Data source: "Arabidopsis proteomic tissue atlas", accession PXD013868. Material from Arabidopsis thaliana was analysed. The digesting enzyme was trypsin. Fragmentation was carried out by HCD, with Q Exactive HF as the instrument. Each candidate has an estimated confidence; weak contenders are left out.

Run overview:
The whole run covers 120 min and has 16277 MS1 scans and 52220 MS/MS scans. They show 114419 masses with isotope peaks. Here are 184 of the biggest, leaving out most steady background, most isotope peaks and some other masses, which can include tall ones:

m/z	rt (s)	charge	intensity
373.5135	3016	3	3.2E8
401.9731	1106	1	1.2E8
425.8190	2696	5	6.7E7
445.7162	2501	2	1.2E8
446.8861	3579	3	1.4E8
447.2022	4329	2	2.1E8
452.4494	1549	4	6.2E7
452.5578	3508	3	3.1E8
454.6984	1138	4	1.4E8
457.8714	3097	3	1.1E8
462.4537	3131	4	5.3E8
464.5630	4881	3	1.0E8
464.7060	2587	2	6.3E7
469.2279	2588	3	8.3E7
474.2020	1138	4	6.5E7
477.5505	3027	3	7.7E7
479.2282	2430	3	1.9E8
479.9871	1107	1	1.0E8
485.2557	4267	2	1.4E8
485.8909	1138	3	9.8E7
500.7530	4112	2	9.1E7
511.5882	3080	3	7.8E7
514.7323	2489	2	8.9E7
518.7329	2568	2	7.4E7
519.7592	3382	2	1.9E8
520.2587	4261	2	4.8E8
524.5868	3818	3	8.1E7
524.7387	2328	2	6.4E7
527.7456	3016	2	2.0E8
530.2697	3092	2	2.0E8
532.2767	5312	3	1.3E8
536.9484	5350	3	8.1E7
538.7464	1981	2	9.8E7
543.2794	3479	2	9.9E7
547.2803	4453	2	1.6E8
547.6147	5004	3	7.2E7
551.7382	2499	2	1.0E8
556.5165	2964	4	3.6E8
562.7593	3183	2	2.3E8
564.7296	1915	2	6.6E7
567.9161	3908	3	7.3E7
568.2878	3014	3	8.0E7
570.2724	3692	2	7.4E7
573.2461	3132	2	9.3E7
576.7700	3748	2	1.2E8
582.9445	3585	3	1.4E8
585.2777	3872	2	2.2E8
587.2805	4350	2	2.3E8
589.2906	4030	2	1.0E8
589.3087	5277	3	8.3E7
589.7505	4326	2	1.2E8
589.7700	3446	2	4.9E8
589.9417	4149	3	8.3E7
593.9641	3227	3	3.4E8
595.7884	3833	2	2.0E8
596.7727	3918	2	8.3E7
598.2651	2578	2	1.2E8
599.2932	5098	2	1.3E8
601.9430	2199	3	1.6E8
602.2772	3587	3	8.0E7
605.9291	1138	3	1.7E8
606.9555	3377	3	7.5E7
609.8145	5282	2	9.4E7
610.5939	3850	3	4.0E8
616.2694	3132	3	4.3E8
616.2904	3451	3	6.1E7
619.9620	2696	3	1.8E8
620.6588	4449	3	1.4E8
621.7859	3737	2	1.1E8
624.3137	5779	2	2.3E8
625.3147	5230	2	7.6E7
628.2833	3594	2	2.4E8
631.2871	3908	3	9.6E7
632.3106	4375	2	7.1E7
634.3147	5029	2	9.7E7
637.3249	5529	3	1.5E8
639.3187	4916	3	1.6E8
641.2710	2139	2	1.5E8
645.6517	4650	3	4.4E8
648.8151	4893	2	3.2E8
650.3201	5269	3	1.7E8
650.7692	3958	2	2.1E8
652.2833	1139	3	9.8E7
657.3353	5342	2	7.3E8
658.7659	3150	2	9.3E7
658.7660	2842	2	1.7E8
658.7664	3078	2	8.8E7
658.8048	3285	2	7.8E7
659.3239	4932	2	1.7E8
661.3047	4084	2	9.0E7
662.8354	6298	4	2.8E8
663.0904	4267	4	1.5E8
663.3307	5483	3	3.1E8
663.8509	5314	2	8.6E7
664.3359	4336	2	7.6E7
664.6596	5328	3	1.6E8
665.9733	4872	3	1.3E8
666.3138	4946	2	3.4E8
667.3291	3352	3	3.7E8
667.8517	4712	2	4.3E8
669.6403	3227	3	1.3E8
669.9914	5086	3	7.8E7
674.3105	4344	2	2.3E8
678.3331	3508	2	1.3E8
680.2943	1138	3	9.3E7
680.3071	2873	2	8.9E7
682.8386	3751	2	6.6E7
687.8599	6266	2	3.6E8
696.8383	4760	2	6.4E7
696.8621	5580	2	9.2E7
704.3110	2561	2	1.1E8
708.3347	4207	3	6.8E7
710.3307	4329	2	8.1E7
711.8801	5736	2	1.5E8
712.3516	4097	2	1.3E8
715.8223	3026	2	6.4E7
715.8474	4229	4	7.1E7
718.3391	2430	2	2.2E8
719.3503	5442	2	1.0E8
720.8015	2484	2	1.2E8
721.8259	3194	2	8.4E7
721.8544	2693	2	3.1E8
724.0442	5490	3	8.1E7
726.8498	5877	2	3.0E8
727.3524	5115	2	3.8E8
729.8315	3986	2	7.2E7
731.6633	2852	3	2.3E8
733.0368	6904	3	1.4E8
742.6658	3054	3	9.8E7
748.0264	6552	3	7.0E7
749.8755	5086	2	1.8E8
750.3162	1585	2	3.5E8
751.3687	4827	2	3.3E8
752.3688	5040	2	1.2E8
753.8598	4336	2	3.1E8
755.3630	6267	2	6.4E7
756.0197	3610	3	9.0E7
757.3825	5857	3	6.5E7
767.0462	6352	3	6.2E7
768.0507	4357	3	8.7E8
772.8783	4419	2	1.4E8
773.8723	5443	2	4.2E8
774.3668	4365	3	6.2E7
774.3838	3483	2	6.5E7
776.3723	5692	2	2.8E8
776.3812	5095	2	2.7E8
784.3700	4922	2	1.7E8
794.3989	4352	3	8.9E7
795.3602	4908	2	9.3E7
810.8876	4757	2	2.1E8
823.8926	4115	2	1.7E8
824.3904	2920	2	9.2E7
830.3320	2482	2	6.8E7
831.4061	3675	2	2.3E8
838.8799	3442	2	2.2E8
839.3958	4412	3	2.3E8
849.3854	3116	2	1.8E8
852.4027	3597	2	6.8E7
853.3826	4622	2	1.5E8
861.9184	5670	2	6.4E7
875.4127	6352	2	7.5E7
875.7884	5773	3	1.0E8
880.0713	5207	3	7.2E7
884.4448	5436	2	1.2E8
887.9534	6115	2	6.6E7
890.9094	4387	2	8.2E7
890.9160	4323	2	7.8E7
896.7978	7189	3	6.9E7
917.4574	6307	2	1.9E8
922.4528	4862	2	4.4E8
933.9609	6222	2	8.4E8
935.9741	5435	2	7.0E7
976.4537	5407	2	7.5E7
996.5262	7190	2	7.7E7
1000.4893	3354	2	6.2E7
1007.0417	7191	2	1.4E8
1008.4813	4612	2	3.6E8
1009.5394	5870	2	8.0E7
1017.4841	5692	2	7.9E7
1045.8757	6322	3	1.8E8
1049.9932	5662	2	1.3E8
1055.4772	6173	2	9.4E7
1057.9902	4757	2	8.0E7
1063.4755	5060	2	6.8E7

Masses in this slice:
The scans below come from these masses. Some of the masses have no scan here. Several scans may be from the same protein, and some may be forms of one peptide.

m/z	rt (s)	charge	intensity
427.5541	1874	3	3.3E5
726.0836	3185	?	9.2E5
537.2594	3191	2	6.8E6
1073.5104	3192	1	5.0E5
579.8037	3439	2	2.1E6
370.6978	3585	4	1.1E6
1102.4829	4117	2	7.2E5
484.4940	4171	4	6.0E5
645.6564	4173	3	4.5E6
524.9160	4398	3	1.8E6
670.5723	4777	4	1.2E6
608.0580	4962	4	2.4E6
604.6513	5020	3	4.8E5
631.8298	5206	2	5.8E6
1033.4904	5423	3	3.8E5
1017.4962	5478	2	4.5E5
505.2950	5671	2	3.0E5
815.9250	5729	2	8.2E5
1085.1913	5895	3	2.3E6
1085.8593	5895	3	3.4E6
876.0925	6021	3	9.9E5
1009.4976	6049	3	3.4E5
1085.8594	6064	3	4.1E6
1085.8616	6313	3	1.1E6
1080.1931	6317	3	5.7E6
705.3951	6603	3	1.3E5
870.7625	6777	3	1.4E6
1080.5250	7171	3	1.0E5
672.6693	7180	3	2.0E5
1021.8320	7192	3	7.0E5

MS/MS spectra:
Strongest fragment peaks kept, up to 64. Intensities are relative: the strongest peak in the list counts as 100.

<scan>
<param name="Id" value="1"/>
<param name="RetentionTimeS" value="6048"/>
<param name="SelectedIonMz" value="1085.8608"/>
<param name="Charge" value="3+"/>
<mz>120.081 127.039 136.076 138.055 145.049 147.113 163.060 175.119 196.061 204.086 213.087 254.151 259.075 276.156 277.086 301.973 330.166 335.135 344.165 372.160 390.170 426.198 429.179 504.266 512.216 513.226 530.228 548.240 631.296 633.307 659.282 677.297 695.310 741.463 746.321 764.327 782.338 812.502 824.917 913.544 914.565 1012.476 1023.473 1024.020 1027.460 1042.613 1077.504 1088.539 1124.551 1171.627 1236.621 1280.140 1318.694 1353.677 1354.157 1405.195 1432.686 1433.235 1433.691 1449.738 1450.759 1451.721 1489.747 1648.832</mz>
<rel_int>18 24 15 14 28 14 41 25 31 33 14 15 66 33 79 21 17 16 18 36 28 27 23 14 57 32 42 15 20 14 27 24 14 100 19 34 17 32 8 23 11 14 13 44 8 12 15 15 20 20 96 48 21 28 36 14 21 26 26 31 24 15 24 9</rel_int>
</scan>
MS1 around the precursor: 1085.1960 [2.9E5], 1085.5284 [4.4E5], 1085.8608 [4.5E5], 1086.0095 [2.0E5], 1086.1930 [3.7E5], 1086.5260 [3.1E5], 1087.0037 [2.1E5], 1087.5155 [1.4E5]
Matched peaks: 175.119 is y1 | 741.463 is y7 | 812.502 is y8 | 913.544 is y9 | 1171.627 is y11 | 1318.694 is y12 | 1449.738 is y13 | 1024.020 is y18^2 | 1088.539 is y19^2 | 1236.621 is y22^2 | 1280.140 is y23^2 | 1353.677 is y24^2 | 1432.686 is y26^2 | 277.086 is b2 | 390.170 is b3 | 548.240 is b5 | 695.310 is b6 | 782.338 is b7 | 213.087 is b2-CH4SO | 259.075 is b2-H2O | 372.160 is b3-H2O | 429.179 is b4-H2O | 530.228 is b5-H2O | 677.297 is b6-H2O | 764.327 is b7-H2O | 426.198 is internal PQAE | 120.081 is Imm-F | 136.076 is Imm-Y
Plausible peptides:
1) EM[Oxidation]LGTFSPQAEPYTHVMFEETAPSGLLVR as its M+2 isotope | 99%
Source protein: At1g12070 (At1g12070, O65371)

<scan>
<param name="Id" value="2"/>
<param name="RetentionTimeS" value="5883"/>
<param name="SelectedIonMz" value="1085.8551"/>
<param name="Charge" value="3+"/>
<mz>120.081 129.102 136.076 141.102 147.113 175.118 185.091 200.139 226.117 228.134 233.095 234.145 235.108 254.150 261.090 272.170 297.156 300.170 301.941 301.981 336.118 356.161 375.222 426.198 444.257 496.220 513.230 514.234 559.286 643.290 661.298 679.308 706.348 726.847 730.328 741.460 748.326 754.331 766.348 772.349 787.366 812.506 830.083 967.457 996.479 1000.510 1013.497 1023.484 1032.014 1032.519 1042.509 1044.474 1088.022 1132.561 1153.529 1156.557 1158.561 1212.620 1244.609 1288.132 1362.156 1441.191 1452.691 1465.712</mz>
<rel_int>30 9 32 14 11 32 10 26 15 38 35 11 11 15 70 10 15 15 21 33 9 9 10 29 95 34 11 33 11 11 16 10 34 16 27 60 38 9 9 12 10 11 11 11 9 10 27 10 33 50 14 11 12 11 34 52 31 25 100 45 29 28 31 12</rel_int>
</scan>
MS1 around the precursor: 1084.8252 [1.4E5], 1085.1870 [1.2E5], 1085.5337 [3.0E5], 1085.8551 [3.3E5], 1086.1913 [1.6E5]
Matched peaks: 175.118 is y1 | 741.460 is y7 | 812.506 is y8 | 1465.712 is y13 | 1032.014 is y18^2 | 1244.609 is y22^2 | 1288.132 is y23^2 | 261.090 is b2 | 679.308 is b6 | 766.348 is b7 | 1088.022 is y19-NH3^2 | 356.161 is b3-H2O | 514.234 is b5-H2O | 661.298 is b6-H2O | 748.326 is b7-H2O | 1044.474 is b10-H2O | 233.095 is a2 | 297.156 is internal PQA | 426.198 is internal PQAE | 120.081 is Imm-F | 136.076 is Imm-Y | 1032.519 is y18^2 M+1
Plausible peptides:
1) EMLGTFSPQAEPYTHVM[Oxidation]FEETAPSGLLVR as its M+2 isotope | 90%
Source protein: At1g12070 (At1g12070, O65371)

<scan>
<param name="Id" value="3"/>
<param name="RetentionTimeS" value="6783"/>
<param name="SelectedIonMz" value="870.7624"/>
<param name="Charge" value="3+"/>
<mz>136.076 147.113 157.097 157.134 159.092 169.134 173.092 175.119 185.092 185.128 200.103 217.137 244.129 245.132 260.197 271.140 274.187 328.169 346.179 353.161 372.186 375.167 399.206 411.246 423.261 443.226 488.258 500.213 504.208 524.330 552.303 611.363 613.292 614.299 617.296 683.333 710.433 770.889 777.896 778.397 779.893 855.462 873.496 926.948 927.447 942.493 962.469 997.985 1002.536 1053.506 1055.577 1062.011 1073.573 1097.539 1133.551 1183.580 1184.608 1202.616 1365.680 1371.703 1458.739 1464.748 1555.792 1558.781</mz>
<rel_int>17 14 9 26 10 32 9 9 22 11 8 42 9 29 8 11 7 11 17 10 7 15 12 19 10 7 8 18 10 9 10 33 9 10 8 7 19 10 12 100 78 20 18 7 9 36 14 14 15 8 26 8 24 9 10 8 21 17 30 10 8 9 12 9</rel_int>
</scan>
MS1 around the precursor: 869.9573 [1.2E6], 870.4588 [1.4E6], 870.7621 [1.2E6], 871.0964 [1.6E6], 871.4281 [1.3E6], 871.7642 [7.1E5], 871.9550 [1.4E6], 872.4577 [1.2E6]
Matched peaks: 175.119 is y1 | 274.187 is y2 | 411.246 is y3 | 524.330 is y4 | 611.363 is y5 | 710.433 is y6 | 873.496 is y7 | 1002.536 is y8 | 1073.573 is y9 | 1202.616 is y10 | 1365.680 is y11 | 1464.748 is y12 | 926.948 is y15^2 | 962.469 is y16^2 | 997.985 is y17^2 | 1062.011 is y18^2 | 1097.539 is y19^2 | 1183.580 is y21^2 | 245.132 is b2 | 346.179 is b3 | 488.258 is b5 | 1184.608 is y10-H2O | 1053.506 is y18-NH3^2 | 328.169 is b3-H2O | 399.206 is b4-H2O | 217.137 is a2 | 173.092 is internal TA | 200.103 is internal AQ | 244.129 is internal TAA | 271.140 is internal AAQ | 372.186 is internal TAAQ | 375.167 is internal MTAA | 136.076 is Imm-Y | 927.447 is y15^2 M+1
Plausible peptides:
1) LMTAAQAAMEQVYEAEYVSLHVR | 99%
Source protein: N-terminal acetyltransferase A complex catalytic subunit NAA10 (NAA10, Q9FKI4)
Likely co-fragmented peptide: AIPSWELSGFVEYIK/2 at m/z 869.96, with 147.113 is y1 | 185.128 is b2 | 260.197 is y2 | 423.261 is y3 | 552.303 is y4 | 855.462 is y7 | 942.493 is y8 | 1055.577 is y9

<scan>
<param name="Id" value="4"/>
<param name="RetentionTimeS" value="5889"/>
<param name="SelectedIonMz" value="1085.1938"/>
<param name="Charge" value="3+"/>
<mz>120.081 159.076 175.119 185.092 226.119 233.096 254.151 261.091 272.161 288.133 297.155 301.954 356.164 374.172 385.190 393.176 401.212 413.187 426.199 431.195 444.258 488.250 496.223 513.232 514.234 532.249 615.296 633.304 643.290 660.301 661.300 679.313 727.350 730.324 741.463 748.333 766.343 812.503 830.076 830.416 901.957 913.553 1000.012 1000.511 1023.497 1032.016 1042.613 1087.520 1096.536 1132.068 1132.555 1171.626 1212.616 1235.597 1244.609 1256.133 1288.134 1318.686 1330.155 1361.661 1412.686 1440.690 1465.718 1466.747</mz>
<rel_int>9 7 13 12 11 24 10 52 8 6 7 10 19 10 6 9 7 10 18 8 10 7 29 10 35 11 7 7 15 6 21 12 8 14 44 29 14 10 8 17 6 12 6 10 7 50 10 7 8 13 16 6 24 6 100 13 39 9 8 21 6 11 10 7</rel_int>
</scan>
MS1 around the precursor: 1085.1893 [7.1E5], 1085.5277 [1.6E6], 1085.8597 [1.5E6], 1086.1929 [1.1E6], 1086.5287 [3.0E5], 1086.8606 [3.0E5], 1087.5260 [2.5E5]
Matched peaks: 175.119 is y1 | 741.463 is y7 | 812.503 is y8 | 913.553 is y9 | 1171.626 is y11 | 1318.686 is y12 | 1465.718 is y13 | 901.957 is y16^2 | 1032.016 is y18^2 | 1096.536 is y19^2 | 1132.068 is y20^2 | 1244.609 is y22^2 | 1288.134 is y23^2 | 1361.661 is y24^2 | 1440.690 is y26^2 | 261.091 is b2 | 374.172 is b3 | 431.195 is b4 | 532.249 is b5 | 679.313 is b6 | 766.343 is b7 | 1000.012 is y18-CH4SO^2 | 1023.497 is y18-NH3^2 | 1087.520 is y19-H2O^2 | 1212.616 is y22-CH4SO^2 | 1235.597 is y22-H2O^2 | 1256.133 is y23-CH4SO^2 | 356.164 is b3-H2O | 413.187 is b4-H2O | 514.234 is b5-H2O | 661.300 is b6-H2O | 748.333 is b7-H2O | 233.096 is a2 | 159.076 is internal GT | 185.092 is internal SP | 226.119 is internal PQ | 254.151 is internal LGT-H2O | 272.161 is internal LGT | 297.155 is internal PQA | 393.176 is internal GTFS | 426.199 is internal PQAE | 120.081 is Imm-F | 1000.511 is y18-CH4SO^2 M+1
Plausible peptides:
1) EMLGTFSPQAEPYTHVM[Oxidation]FEETAPSGLLVR | 99%
Source protein: At1g12070 (At1g12070, O65371)

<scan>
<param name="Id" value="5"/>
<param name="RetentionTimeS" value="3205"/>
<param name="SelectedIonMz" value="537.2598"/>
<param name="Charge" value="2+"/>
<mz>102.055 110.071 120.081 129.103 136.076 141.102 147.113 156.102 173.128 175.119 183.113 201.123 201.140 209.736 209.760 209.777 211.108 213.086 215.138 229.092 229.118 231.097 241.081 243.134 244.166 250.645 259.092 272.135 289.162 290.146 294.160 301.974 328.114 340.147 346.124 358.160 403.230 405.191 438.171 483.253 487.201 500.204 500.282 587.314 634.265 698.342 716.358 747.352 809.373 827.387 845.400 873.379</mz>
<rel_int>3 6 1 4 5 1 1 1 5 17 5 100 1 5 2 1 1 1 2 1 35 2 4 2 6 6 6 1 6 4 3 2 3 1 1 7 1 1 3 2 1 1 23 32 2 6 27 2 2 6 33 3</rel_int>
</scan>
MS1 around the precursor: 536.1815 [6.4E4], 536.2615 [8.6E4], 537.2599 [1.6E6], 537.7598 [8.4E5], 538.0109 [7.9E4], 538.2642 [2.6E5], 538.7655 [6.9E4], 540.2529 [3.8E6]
Matched peaks: 175.119 is y1 | 290.146 is y2 | 403.230 is y3 | 500.282 is y4 | 250.645 is y4^2 | 587.314 is y5 | 294.160 is y5^2 | 716.358 is y6 | 845.400 is y7 | 229.118 is b2 | 358.160 is b3 | 487.201 is b4 | 272.135 is y2-H2O | 483.253 is y4-NH3 | 698.342 is y6-H2O | 827.387 is y7-H2O | 211.108 is b2-H2O | 340.147 is b3-H2O | 201.123 is a2 | 215.138 is internal LE-CO | 231.097 is internal EE-CO | 241.081 is internal EE-H2O | 243.134 is internal LE | 259.092 is internal EE | 328.114 is internal EES-H2O | 346.124 is internal EES | 102.055 is Imm-E
Plausible peptides:
1) DLEESPLDR | 99%
Source protein: Protein NAR1 (NAR1, Q94CL6)

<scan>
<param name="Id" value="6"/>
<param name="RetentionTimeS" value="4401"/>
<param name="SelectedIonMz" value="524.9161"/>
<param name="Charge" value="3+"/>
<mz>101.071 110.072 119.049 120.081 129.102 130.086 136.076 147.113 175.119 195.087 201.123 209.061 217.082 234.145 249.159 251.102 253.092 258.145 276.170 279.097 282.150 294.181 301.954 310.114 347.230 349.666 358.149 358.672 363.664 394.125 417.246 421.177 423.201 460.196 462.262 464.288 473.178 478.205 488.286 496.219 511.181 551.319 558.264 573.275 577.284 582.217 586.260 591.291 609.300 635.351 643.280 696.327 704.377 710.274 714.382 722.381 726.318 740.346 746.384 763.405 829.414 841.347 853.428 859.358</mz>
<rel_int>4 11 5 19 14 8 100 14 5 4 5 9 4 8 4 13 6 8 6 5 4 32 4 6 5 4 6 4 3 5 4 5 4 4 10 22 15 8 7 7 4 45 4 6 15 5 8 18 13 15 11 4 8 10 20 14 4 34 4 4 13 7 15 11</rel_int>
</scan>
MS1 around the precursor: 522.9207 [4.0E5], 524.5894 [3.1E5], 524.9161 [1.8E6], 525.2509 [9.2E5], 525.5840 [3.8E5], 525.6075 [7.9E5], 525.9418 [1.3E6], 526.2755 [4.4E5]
Matched peaks: 147.113 is y1 | 294.181 is y2 | 464.288 is y4 | 551.319 is y5 | 714.382 is y6 | 829.414 is y7 | 358.149 is b3 | 473.178 is b4 | 586.260 is b5 | 643.280 is b6 | 859.358 is b8 | 129.102 is y1-H2O | 130.086 is y1-NH3 | 276.170 is y2-H2O | 696.327 is y13-H2O^2 | 726.318 is b7-H2O | 363.664 is b7-H2O^2 | 841.347 is b8-H2O | 421.177 is b8-H2O^2 | 558.264 is a5 | 195.087 is internal GH | 217.082 is internal TD | 251.102 is internal YS | 253.092 is internal HD | 258.145 is internal SGI | 279.097 is internal DY | 310.114 is internal GHD | 423.201 is internal GHDL | 110.072 is Imm-H | 120.081 is Imm-F | 136.076 is Imm-Y
Plausible peptides:
1) YGHDLGTDYSGIFK | 99%
Source protein: Protein ILITYHIA (ILA, F4I893)

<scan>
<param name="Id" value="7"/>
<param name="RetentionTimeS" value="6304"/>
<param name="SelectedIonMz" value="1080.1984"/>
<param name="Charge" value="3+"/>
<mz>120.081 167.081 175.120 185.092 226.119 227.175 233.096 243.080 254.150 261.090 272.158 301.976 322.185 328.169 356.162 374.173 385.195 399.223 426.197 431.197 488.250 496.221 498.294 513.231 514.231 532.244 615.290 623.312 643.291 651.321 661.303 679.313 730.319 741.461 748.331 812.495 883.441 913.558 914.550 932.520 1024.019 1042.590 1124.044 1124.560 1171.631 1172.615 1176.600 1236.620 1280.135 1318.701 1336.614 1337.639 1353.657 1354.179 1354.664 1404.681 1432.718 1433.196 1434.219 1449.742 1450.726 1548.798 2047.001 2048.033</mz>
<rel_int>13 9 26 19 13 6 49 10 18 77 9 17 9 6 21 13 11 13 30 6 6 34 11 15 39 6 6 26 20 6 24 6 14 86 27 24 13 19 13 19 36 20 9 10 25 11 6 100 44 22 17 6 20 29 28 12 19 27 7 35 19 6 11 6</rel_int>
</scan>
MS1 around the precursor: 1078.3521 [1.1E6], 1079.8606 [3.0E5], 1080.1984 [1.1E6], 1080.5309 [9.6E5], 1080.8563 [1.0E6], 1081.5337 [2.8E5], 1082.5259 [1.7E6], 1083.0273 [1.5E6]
Matched peaks: 175.120 is y1 | 741.461 is y7 | 812.495 is y8 | 913.558 is y9 | 1042.590 is y10 | 1171.631 is y11 | 1318.701 is y12 | 1449.742 is y13 | 1548.798 is y14 | 1024.019 is y18^2 | 1124.044 is y20^2 | 1236.620 is y22^2 | 1280.135 is y23^2 | 1353.657 is y24^2 | 1432.718 is y26^2 | 261.090 is b2 | 374.173 is b3 | 431.197 is b4 | 532.244 is b5 | 679.313 is b6 | 243.080 is b2-H2O | 356.162 is b3-H2O | 514.231 is b5-H2O | 661.303 is b6-H2O | 748.331 is b7-H2O | 233.096 is a2 | 651.321 is a6 | 167.081 is internal SP-H2O | 185.092 is internal SP | 226.119 is internal PQ | 227.175 is internal LL | 426.197 is internal PQAE | 120.081 is Imm-F
Plausible peptides:
1) EMLGTFSPQAEPYTHVMFEETAPSGLLVR as its M+1 isotope | 99%
Source protein: At1g12070 (At1g12070, O65371)

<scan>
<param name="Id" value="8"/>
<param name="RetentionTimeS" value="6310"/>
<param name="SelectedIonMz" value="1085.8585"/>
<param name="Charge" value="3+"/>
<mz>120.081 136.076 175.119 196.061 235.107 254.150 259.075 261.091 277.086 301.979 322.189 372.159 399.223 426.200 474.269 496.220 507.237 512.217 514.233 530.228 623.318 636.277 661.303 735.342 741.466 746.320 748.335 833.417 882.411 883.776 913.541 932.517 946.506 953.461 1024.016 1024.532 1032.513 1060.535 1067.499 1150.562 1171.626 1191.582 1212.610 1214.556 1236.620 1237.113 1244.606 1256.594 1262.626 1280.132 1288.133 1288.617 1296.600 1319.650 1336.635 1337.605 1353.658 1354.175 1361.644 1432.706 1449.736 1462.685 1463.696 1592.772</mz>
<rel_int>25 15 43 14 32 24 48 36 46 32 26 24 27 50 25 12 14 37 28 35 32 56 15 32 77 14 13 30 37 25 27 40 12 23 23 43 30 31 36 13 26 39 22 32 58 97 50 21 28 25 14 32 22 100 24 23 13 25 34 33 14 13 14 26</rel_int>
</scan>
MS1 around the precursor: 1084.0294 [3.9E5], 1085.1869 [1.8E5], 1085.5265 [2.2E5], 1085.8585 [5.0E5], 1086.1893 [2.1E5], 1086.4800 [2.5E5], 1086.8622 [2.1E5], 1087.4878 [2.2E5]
Matched peaks: 175.119 is y1 | 741.466 is y7 | 913.541 is y9 | 1171.626 is y11 | 1449.736 is y13 | 1024.016 is y18^2 | 1236.620 is y22^2 | 1280.132 is y23^2 | 1353.658 is y24^2 | 1432.706 is y26^2 | 277.086 is b2 | 259.075 is b2-H2O | 372.159 is b3-H2O | 530.228 is b5-H2O | 1296.600 is b23-H2O^2 | 426.200 is internal PQAE | 120.081 is Imm-F | 136.076 is Imm-Y | 1237.113 is y22^2 M+1
Plausible peptides:
1) EM[Oxidation]LGTFSPQAEPYTHVMFEETAPSGLLVR as its M+2 isotope | 90%
Source protein: At1g12070 (At1g12070, O65371)

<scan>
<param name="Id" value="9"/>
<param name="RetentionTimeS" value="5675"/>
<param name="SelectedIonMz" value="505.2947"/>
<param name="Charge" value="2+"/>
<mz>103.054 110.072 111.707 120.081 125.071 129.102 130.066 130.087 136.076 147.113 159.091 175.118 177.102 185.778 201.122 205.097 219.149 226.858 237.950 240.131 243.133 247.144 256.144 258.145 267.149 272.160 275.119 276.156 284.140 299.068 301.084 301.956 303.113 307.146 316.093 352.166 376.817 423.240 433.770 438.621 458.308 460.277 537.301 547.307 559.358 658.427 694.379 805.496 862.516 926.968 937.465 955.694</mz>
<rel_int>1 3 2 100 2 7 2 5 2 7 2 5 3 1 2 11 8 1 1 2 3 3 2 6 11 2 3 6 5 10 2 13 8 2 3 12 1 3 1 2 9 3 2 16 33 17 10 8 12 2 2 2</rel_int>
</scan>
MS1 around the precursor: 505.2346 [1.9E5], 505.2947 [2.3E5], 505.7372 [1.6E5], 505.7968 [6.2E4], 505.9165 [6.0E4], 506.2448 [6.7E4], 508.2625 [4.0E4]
Matched peaks: 175.118 is y1 | 458.308 is y4 | 559.358 is y5 | 658.427 is y6 | 805.496 is y7 | 862.516 is y8 | 205.097 is b2 | 352.166 is b3 | 177.102 is a2 | 201.122 is internal VT | 219.149 is internal FV-CO | 247.144 is internal FV | 258.145 is internal VTG | 272.160 is internal TGL | 120.081 is Imm-F
Plausible peptides:
1) FGFVTGLIR | 99%
Source protein: Glycerol-3-phosphate acyltransferase 5 (GPAT5, Q9CAY3)

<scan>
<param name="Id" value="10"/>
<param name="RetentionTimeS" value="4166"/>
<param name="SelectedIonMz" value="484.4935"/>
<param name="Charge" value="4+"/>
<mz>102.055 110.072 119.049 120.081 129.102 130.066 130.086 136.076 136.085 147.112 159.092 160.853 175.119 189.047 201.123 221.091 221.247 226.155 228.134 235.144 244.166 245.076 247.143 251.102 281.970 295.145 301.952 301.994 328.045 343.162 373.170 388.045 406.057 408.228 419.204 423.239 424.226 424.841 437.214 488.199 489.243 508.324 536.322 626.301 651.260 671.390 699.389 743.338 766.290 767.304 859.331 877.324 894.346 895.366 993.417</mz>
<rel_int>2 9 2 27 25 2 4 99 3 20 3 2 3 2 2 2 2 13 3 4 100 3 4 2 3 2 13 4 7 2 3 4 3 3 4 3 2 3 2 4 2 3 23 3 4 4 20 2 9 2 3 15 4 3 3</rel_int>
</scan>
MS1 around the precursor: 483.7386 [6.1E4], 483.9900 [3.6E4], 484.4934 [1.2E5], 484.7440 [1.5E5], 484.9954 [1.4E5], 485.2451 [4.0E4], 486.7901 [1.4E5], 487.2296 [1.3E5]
Matched peaks: 147.112 is y1 | 244.166 is y2 | 423.239 is b3 | 536.322 is b4 | 699.389 is b5 | 129.102 is y1-H2O | 130.086 is y1-NH3 | 226.155 is y2-H2O | 235.144 is y4-H2O^2 | 508.324 is a4 | 671.390 is a5 | 228.134 is internal VQ | 245.076 is internal DE | 295.145 is internal FF | 343.162 is internal VQD | 373.170 is internal DEK | 408.228 is internal FFI | 424.226 is internal FIY | 488.199 is internal DEKD | 102.055 is Imm-E | 120.081 is Imm-F | 136.076 is Imm-Y
Plausible peptides:
1) KFFIYVQDYDEKDPK | 90%
Source protein: Guanosine nucleotide diphosphate dissociation inhibitor At5g09550 (At5g09550, Q9LXC0)

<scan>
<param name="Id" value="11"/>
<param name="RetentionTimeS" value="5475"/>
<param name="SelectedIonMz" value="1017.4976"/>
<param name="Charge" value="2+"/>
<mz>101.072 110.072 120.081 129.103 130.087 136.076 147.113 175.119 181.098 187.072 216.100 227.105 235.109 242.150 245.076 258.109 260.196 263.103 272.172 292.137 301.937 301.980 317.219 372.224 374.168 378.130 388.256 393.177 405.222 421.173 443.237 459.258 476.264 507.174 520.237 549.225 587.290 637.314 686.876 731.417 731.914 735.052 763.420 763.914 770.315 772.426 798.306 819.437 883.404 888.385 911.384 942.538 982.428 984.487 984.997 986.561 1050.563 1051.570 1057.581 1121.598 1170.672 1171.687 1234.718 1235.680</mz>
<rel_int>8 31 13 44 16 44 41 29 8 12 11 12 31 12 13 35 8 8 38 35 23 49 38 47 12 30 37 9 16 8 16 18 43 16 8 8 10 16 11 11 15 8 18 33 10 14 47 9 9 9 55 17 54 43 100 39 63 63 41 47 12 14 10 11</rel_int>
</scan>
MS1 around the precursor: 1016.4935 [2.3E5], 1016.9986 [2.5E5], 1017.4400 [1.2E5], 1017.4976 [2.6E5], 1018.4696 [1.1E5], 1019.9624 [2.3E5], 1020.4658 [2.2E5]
Matched peaks: 147.113 is y1 | 260.196 is y2 | 317.219 is y3 | 388.256 is y4 | 1050.563 is y10 | 1121.598 is y11 | 763.420 is y15^2 | 263.103 is b2 | 378.130 is b3 | 507.174 is b4 | 798.306 is b7 | 911.384 is b8 | 982.428 is b9 | 129.103 is y1-H2O | 130.087 is y1-NH3 | 986.561 is y10-CH4SO | 731.417 is y15-CH4SO^2 | 235.109 is a2 | 770.315 is a7 | 242.150 is internal LAG | 405.222 is internal PGHL | 476.264 is internal PGHLA | 110.072 is Imm-H | 120.081 is Imm-F | 731.914 is y15-CH4SO^2 M+1 | 1051.570 is y10 M+1
Plausible peptides:
1) DFDEPGHLAPTGM[Oxidation]FLAGLK as its M+2 isotope | 99%
Source protein: Profilin (AT9943_LOCUS7159, A0A7G2EDD5)

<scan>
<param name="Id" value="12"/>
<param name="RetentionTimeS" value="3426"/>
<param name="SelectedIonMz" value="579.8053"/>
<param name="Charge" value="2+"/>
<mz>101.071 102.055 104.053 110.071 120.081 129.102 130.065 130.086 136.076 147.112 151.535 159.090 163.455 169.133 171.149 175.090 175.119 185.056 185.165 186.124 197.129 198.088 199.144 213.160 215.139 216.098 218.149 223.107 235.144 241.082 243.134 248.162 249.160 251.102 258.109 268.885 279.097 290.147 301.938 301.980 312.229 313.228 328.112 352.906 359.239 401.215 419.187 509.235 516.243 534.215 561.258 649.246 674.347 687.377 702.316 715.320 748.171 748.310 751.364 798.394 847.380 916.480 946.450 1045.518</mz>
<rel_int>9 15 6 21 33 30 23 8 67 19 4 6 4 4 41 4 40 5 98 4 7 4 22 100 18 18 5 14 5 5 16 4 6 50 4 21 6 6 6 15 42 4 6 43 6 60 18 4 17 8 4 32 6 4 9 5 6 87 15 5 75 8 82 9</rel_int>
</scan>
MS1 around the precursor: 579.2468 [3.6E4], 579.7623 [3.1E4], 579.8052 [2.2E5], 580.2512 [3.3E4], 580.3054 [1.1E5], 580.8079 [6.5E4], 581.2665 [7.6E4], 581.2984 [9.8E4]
Matched peaks: 175.119 is y1 | 290.147 is y2 | 419.187 is y3 | 534.215 is y4 | 649.246 is y5 | 748.310 is y6 | 847.380 is y7 | 946.450 is y8 | 1045.518 is y9 | 213.160 is b2 | 312.229 is b3 | 185.165 is a2 | 171.149 is internal VV-CO | 199.144 is internal VV | 102.055 is Imm-E
Plausible peptides:
1) LVVVVDDEDR | 99%
Source protein: Bifunctional riboflavin biosynthesis protein RIBA 1, chloroplastic (RIBA1, P47924)

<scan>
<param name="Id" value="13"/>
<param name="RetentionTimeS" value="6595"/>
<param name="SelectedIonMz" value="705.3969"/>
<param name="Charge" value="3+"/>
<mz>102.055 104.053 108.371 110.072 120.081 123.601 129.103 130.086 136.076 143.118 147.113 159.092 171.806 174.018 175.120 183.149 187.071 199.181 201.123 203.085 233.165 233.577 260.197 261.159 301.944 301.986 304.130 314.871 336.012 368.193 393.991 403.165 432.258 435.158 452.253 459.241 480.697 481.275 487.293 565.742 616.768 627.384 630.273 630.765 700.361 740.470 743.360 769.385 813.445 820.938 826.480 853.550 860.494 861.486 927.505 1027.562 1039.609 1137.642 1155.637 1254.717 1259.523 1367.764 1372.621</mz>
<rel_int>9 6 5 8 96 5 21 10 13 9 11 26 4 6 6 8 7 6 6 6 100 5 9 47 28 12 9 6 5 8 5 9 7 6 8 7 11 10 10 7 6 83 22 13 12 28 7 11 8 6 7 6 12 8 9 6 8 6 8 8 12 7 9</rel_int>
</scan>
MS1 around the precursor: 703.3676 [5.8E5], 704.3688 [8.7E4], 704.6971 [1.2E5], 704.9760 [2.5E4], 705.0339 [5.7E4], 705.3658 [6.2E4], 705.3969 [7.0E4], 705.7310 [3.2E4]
Matched peaks: 147.113 is y1 | 700.361 is y6 | 813.445 is y7 | 1027.562 is y9 | 1155.637 is y10 | 1254.717 is y11 | 1367.764 is y12 | 826.480 is y15^2 | 927.505 is y17^2 | 261.159 is b2 | 129.103 is y1-H2O | 130.086 is y1-NH3 | 1137.642 is y10-H2O | 233.165 is a2 | 104.053 is Imm-M | 110.072 is Imm-H | 120.081 is Imm-F
Plausible peptides:
1) FIMANGLLVQTLIHTDVTK | 99%
Source protein: Guanosine nucleotide diphosphate dissociation inhibitor At5g09550 (At5g09550, Q9LXC0)

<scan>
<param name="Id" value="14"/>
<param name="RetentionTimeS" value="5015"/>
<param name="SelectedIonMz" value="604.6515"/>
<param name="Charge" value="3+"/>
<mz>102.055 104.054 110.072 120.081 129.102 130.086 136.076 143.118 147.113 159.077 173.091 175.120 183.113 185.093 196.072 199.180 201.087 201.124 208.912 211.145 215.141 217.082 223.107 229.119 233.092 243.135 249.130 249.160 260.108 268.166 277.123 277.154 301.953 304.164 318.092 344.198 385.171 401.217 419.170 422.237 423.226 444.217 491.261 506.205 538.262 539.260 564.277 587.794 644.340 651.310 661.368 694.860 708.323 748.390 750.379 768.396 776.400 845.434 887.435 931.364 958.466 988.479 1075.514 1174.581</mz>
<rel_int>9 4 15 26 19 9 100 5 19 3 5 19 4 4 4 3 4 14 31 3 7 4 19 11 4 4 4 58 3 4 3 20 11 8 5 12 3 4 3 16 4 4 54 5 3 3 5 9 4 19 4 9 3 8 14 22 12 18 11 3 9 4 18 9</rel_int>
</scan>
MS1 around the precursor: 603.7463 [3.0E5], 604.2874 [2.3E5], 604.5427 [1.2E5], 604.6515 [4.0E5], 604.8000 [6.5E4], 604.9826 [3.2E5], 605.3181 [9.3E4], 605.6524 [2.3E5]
Matched peaks: 175.120 is y1 | 304.164 is y2 | 564.277 is y4 | 651.310 is y5 | 750.379 is y6 | 887.435 is y7 | 444.217 is y7^2 | 988.479 is y8 | 1075.514 is y9 | 538.262 is y9^2 | 1174.581 is y10 | 587.794 is y10^2 | 644.340 is y11^2 | 694.860 is y12^2 | 768.396 is y13^2 | 277.154 is b2 | 249.160 is a2 | 185.093 is internal SP | 215.141 is internal TL | 102.055 is Imm-E | 110.072 is Imm-H | 120.081 is Imm-F | 136.076 is Imm-Y
Plausible peptides:
1) IYFTLVSTHVSPYER | 99%
Source protein: BSD domain-containing protein (At1g26300, A0A5S9W0M2)

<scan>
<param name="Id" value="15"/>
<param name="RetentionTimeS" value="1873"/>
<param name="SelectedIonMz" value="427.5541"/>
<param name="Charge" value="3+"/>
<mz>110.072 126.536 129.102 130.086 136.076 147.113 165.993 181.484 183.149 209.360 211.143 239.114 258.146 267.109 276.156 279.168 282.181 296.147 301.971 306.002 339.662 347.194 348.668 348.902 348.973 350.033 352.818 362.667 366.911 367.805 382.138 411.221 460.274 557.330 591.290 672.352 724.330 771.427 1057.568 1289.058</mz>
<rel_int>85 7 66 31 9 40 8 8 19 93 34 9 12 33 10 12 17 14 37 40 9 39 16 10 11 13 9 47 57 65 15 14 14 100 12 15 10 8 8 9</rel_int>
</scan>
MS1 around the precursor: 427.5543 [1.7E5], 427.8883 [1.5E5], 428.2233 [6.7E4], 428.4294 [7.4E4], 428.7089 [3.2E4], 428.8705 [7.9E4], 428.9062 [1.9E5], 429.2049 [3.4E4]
Matched peaks: 147.113 is y1 | 276.156 is y2 | 347.194 is y3 | 460.274 is y4 | 557.330 is y5 | 279.168 is y5^2 | 672.352 is y6 | 771.427 is y7 | 267.109 is b2 | 382.138 is b3 | 724.330 is b6 | 362.667 is b6^2 | 129.102 is y1-H2O | 130.086 is y1-NH3 | 258.146 is y2-H2O | 591.290 is b5-H2O | 296.147 is b5-H2O^2 | 239.114 is a2 | 183.149 is internal PL-CO | 211.143 is internal PL | 282.181 is internal PLA | 110.072 is Imm-H
Plausible peptides:
1) HEDKVDPLAEK | 99%
Source protein: Reticulon-like protein B5 (RTNLB5, O82352)

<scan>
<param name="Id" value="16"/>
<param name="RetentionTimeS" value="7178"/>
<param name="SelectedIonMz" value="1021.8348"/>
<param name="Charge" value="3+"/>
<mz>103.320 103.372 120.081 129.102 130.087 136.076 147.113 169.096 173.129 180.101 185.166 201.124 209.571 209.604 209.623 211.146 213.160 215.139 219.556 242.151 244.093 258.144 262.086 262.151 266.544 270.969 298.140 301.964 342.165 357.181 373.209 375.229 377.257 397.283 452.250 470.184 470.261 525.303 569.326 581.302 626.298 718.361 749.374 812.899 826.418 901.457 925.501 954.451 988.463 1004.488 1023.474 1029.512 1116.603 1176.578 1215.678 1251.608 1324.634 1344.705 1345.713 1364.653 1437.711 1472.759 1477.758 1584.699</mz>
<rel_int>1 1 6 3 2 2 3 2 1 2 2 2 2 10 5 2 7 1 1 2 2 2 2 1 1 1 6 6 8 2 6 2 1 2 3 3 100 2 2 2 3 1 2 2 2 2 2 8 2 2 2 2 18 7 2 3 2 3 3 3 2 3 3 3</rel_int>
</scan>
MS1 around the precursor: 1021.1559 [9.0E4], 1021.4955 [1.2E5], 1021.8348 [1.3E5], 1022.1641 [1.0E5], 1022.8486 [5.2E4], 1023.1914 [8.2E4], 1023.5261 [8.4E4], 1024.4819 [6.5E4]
Matched peaks: 147.113 is y1 | 373.209 is y3 | 470.261 is y4 | 1029.512 is y9 | 1176.578 is y10 | 525.303 is b5 | 954.451 is b9 | 626.298 is b12^2 | 1477.758 is b14 | 812.899 is b15^2 | 129.102 is y1-H2O | 130.087 is y1-NH3 | 258.144 is y2-H2O | 452.250 is y4-H2O | 169.096 is internal PA | 211.146 is internal IP | 215.139 is internal TI | 244.093 is internal EN | 262.086 is internal M[Oxidation]N | 298.140 is internal PAE | 120.081 is Imm-F
Plausible peptides:
1) KPADIDENAPAEIIM[Oxidation]NFFETDTIPPEK as its M+2 isotope | 90%
Source protein: Dentin sialophosphoprotein-like protein (T5N23_120, Q9M1S4)

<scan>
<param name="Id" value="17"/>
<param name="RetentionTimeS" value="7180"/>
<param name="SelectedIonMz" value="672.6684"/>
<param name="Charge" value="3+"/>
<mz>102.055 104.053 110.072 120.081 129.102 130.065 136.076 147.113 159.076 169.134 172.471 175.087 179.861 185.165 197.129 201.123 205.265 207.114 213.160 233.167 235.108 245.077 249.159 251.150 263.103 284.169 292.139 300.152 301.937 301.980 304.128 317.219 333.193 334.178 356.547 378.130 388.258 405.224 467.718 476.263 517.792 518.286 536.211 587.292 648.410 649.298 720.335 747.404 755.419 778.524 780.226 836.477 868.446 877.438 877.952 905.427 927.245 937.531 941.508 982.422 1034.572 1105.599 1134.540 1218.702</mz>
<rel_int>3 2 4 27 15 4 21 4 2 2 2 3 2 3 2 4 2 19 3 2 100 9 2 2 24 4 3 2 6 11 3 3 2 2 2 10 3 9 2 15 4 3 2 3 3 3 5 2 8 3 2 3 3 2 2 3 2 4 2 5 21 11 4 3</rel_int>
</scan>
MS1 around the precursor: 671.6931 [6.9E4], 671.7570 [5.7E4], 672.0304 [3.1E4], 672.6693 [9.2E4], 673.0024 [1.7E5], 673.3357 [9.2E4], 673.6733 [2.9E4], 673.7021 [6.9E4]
Matched peaks: 147.113 is y1 | 317.219 is y3 | 388.258 is y4 | 648.410 is y6 | 836.477 is y8 | 937.531 is y9 | 1034.572 is y10 | 517.792 is y10^2 | 1105.599 is y11 | 1218.702 is y12 | 755.419 is y15^2 | 877.438 is y17^2 | 263.103 is b2 | 378.130 is b3 | 982.422 is b9 | 129.102 is y1-H2O | 868.446 is y17-H2O^2 | 235.108 is a2 | 159.076 is internal TG | 245.077 is internal DE | 251.150 is internal HL | 292.139 is internal PGH | 405.224 is internal PGHL | 476.263 is internal PGHLA | 102.055 is Imm-E | 104.053 is Imm-M | 110.072 is Imm-H | 120.081 is Imm-F
Plausible peptides:
1) DFDEPGHLAPTGMFLAGLK | 99%
Source protein: Profilin (AT9943_LOCUS7159, A0A7G2EDD5)

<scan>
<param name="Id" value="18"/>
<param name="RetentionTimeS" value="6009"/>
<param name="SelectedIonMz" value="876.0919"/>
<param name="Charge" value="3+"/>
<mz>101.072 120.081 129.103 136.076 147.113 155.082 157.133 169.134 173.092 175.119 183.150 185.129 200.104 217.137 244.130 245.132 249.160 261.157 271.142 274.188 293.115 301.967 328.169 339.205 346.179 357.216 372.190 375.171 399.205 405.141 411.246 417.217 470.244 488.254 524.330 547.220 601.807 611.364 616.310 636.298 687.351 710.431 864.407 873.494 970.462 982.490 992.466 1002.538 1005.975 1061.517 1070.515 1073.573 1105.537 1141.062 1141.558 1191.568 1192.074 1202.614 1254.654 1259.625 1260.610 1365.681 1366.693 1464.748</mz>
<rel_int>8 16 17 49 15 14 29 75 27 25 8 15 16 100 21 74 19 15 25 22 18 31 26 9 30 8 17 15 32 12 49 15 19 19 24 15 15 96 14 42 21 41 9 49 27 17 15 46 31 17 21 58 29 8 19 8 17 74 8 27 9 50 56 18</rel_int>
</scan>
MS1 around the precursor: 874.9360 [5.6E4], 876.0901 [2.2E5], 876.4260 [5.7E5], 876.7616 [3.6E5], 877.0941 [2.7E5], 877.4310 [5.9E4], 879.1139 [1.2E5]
Relative to scan 3, the neutral mass is about 15.99 Da heavier. The peaks in common include that scan's y5, y6, y7, y8, y9, y10, y11 and y12. Moved by the same mass, divided by the ion's charge: that scan's y16^2 to 970.462, y17^2 to 1005.975, y19^2 to 1105.537, y21^2 to 1191.568.
Matched peaks: 175.119 is y1 | 274.188 is y2 | 411.246 is y3 | 524.330 is y4 | 611.364 is y5 | 710.431 is y6 | 873.494 is y7 | 1002.538 is y8 | 1073.573 is y9 | 1202.614 is y10 | 601.807 is y10^2 | 1365.681 is y11 | 1464.748 is y12 | 970.462 is y16^2 | 1005.975 is y17^2 | 1105.537 is y19^2 | 1191.568 is y21^2 | 245.132 is b2 | 346.179 is b3 | 417.217 is b4 | 488.254 is b5 | 616.310 is b6 | 687.351 is b7 | 328.169 is b3-H2O | 399.205 is b4-H2O | 470.244 is b5-H2O | 217.137 is a2 | 155.082 is internal TA-H2O | 173.092 is internal TA | 200.104 is internal AQ | 244.130 is internal TAA | 271.142 is internal AAQ | 293.115 is internal YE | 372.190 is internal TAAQ | 375.171 is internal MTAA | 405.141 is internal M[Oxidation]EQ | 101.072 is Imm-Q | 136.076 is Imm-Y | 1192.074 is y21^2 M+1 | 1366.693 is y11 M+1
Plausible peptides:
1) LMTAAQAAM[Oxidation]EQVYEAEYVSLHVR | 99%
Source protein: N-terminal acetyltransferase A complex catalytic subunit NAA10 (NAA10, Q9FKI4)

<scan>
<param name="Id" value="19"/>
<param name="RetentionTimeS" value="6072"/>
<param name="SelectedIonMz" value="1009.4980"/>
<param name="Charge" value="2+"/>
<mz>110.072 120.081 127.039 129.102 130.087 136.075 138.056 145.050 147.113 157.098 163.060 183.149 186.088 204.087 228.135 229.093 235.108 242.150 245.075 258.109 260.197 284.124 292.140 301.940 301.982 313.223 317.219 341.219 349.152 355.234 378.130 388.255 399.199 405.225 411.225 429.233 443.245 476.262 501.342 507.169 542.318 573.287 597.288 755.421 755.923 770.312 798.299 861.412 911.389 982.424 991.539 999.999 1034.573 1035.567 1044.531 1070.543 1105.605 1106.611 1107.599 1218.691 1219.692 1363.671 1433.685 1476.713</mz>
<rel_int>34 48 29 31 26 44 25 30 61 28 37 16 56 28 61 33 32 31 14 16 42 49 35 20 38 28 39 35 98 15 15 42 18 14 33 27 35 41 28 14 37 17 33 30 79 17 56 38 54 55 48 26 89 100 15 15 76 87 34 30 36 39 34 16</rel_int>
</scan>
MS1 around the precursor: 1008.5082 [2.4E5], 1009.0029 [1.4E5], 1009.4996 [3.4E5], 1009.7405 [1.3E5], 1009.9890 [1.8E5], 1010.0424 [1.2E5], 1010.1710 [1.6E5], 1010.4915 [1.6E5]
Matched peaks: 147.113 is y1 | 260.197 is y2 | 317.219 is y3 | 388.255 is y4 | 501.342 is y5 | 1034.573 is y10 | 1105.605 is y11 | 1218.691 is y12 | 755.421 is y15^2 | 378.130 is b3 | 507.169 is b4 | 798.299 is b7 | 911.389 is b8 | 982.424 is b9 | 129.102 is y1-H2O | 130.087 is y1-NH3 | 235.108 is a2 | 770.312 is a7 | 242.150 is internal LAG | 284.124 is internal EPG | 292.140 is internal PGH | 355.234 is internal LAGL | 405.225 is internal PGHL | 476.262 is internal PGHLA | 110.072 is Imm-H | 120.081 is Imm-F | 755.923 is y15^2 M+1 | 1035.567 is y10 M+1 | 1106.611 is y11 M+1 | 1219.692 is y12 M+1
Plausible peptides:
1) DFDEPGHLAPTGMFLAGLK as its M+2 isotope | 99%
Source protein: Profilin (AT9943_LOCUS7159, A0A7G2EDD5)

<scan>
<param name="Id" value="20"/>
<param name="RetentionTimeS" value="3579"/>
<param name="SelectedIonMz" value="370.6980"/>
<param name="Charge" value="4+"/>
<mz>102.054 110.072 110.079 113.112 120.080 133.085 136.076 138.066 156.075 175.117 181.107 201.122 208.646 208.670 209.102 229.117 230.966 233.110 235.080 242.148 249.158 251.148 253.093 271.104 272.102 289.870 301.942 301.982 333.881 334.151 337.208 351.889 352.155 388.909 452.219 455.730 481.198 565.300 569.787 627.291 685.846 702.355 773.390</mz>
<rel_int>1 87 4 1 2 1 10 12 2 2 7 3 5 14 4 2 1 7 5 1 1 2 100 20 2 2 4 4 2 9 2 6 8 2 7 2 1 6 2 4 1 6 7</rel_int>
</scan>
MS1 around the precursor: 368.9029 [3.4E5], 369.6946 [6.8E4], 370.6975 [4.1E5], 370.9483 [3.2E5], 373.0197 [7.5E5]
Matched peaks: 175.117 is y1 | 452.219 is y3 | 565.300 is y4 | 702.355 is y5 | 773.390 is y6 | 455.730 is y7^2 | 569.787 is y9^2 | 627.291 is y10^2 | 481.198 is internal DDLH | 110.072 is Imm-H | 136.076 is Imm-Y
Plausible peptides:
1) ILDDLHAHLYNR | 99%
Source protein: Exocyst complex component SEC8 (SEC8, Q93YU5)

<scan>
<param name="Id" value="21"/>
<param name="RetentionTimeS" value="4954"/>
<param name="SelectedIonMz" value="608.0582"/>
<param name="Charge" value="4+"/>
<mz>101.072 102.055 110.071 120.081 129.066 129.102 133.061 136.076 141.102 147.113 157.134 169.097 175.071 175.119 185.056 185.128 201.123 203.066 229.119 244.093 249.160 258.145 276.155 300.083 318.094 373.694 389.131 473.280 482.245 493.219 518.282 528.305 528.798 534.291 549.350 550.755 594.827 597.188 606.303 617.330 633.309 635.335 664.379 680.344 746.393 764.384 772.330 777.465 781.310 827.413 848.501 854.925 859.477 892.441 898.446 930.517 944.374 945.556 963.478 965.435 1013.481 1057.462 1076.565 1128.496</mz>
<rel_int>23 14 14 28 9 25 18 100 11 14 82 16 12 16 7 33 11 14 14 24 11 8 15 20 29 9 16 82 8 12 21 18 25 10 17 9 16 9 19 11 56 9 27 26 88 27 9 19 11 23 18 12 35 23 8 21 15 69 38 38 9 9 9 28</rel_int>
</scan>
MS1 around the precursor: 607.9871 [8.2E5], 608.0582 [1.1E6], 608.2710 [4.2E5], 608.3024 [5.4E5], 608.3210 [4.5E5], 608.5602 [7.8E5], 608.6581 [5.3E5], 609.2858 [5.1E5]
Matched peaks: 175.119 is y1 | 549.350 is y4 | 664.379 is y5 | 777.465 is y6 | 848.501 is y7 | 945.556 is y8 | 473.280 is y8^2 | 594.827 is y10^2 | 185.128 is b2 | 965.435 is b9 | 1128.496 is b10 | 528.305 is y9-H2O^2 | 528.798 is y9-NH3^2 | 157.134 is a2 | 141.102 is internal PA-CO | 169.097 is internal PA | 201.123 is internal LD-CO | 229.119 is internal LD | 244.093 is internal DQ | 101.072 is Imm-Q | 110.071 is Imm-H | 120.081 is Imm-F | 136.076 is Imm-Y
Plausible peptides:
1) ALALHNDDDYLDQPAIDFVKR | 99%
Source protein: Guanosine nucleotide diphosphate dissociation inhibitor At5g09550 (At5g09550, Q9LXC0)

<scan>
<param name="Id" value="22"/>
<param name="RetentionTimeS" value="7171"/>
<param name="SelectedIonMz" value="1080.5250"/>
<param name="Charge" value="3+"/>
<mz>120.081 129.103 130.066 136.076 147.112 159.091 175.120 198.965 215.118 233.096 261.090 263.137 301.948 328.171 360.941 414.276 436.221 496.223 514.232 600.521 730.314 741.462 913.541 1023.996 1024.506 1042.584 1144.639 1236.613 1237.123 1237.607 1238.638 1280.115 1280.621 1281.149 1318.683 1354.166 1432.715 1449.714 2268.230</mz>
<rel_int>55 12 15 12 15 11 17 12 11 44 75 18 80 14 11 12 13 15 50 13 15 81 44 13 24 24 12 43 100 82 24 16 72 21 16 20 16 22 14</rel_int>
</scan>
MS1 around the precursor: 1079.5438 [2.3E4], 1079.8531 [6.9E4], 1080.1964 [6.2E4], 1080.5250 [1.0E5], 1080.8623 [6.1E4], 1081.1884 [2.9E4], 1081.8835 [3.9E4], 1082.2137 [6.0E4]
Matched peaks: 175.120 is y1 | 741.462 is y7 | 913.541 is y9 | 1042.584 is y10 | 1318.683 is y12 | 1449.714 is y13 | 1236.613 is y22^2 | 1280.115 is y23^2 | 1432.715 is y26^2 | 261.090 is b2 | 514.232 is b5-H2O | 233.096 is a2 | 120.081 is Imm-F | 136.076 is Imm-Y | 1237.123 is y22^2 M+1 | 1280.621 is y23^2 M+1
Plausible peptides:
1) EMLGTFSPQAEPYTHVMFEETAPSGLLVR as its M+2 isotope | 75%
2) EMLGTFSPQ[Deamidated]AEPYTHVMFEETAPSGLLVR as its M+1 isotope | 15%
The 1 Da shift has two readings: isotope or deamidation.
Source protein: At1g12070 (At1g12070, O65371)

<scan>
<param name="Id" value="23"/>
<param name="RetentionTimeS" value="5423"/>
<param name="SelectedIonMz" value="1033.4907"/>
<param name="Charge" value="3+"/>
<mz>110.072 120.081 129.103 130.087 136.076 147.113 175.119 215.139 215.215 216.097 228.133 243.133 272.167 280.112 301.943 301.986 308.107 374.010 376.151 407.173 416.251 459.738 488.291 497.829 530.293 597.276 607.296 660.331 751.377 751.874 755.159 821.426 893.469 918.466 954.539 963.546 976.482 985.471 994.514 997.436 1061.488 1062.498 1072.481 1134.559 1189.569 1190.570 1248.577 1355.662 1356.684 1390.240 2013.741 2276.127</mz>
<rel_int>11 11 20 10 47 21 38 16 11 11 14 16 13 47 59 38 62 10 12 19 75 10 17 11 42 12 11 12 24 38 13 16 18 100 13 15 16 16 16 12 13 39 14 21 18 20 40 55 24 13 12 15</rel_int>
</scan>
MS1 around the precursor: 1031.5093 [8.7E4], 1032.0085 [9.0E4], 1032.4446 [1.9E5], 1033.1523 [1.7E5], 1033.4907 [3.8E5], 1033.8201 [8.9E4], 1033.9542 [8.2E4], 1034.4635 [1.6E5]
Matched peaks: 147.113 is y1 | 416.251 is y4 | 530.293 is y5 | 821.426 is y7 | 918.466 is y8 | 459.738 is y8^2 | 1248.577 is y11 | 243.133 is b2 | 893.469 is b8 | 994.514 is b9 | 129.103 is y1-H2O | 130.087 is y1-NH3 | 215.139 is a2 | 376.151 is internal DPY | 110.072 is Imm-H | 136.076 is Imm-Y
Plausible peptides:
1) ELIHSLEATYM[Oxidation]NDTTLNTDPYQNPTAK as its M+2 isotope | 85%
Source protein: Protein NAR1 (NAR1, Q94CL6)

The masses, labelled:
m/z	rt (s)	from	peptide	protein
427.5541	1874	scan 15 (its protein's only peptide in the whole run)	HEDKVDPLAEK	RTNLB5 (rests on one peptide)
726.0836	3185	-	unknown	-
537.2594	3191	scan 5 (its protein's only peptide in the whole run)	DLEESPLDR	NAR1 (rests on one peptide)
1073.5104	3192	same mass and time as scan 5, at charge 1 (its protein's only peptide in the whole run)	DLEESPLDR	NAR1 (rests on one peptide)
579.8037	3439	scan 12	LVVVVDDEDR	RIBA1
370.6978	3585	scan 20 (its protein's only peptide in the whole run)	ILDDLHAHLYNR	SEC8 (rests on one peptide)
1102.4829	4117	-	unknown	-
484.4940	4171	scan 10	KFFIYVQDYDEKDPK	At5g09550
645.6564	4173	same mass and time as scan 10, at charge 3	KFFIYVQDYDEKDPK	At5g09550
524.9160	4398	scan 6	YGHDLGTDYSGIFK	ILA
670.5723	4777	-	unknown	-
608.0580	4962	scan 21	ALALHNDDDYLDQPAIDFVKR	At5g09550
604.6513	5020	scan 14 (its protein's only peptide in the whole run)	IYFTLVSTHVSPYER	BSD domain-containing protein (A0A5S9W0M2) (rests on one peptide)
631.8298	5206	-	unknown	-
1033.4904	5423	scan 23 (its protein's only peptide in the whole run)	ELIHSLEATYM[Oxidation]NDTTLNTDPYQNPTAK as its M+2 isotope	NAR1 (rests on one peptide)
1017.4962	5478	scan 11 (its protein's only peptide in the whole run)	DFDEPGHLAPTGM[Oxidation]FLAGLK as its M+2 isotope	Profilin (A0A7G2EDD5) (rests on one peptide)
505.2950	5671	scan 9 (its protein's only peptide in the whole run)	FGFVTGLIR	GPAT5 (rests on one peptide)
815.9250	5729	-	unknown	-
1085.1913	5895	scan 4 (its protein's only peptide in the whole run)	EMLGTFSPQAEPYTHVM[Oxidation]FEETAPSGLLVR	At1g12070 (O65371) (rests on one peptide)
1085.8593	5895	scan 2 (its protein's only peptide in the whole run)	EMLGTFSPQAEPYTHVM[Oxidation]FEETAPSGLLVR as its M+2 isotope	At1g12070 (O65371) (rests on one peptide)
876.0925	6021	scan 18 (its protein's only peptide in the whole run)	LMTAAQAAM[Oxidation]EQVYEAEYVSLHVR	NAA10 (rests on one peptide)
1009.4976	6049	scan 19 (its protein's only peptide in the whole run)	DFDEPGHLAPTGMFLAGLK as its M+2 isotope	Profilin (A0A7G2EDD5) (rests on one peptide)
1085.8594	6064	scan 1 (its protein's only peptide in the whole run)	EM[Oxidation]LGTFSPQAEPYTHVMFEETAPSGLLVR as its M+2 isotope	At1g12070 (O65371) (rests on one peptide)
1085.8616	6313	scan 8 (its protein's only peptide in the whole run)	EM[Oxidation]LGTFSPQAEPYTHVMFEETAPSGLLVR as its M+2 isotope	At1g12070 (O65371) (rests on one peptide)
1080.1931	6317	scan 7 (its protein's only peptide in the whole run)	EMLGTFSPQAEPYTHVMFEETAPSGLLVR as its M+1 isotope	At1g12070 (O65371) (rests on one peptide)
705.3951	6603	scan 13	FIMANGLLVQTLIHTDVTK	At5g09550
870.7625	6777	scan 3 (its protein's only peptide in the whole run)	LMTAAQAAMEQVYEAEYVSLHVR	NAA10 (rests on one peptide)
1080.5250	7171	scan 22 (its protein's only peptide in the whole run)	EMLGTFSPQAEPYTHVMFEETAPSGLLVR as its M+2 isotope (uncertain)	At1g12070 (O65371) (rests on one peptide)
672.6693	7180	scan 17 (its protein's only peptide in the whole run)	DFDEPGHLAPTGMFLAGLK	Profilin (A0A7G2EDD5) (rests on one peptide)
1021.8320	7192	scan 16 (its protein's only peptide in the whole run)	KPADIDENAPAEIIM[Oxidation]NFFETDTIPPEK as its M+2 isotope	Dentin sialophosphoprotein-like protein (Q9M1S4) (rests on one peptide)

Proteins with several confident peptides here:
- Scans 5 and 23: 2 peptides of Protein NAR1 (NAR1, Q94CL6). These scans cover residues 284-292 and 411-437 of its 474 residues.
- Scans 10, 13 and 21: 3 peptides of Guanosine nucleotide diphosphate dissociation inhibitor At5g09550 (At5g09550, Q9LXC0). These scans cover residues 79-97, 141-155 and 187-207 of its 445 residues.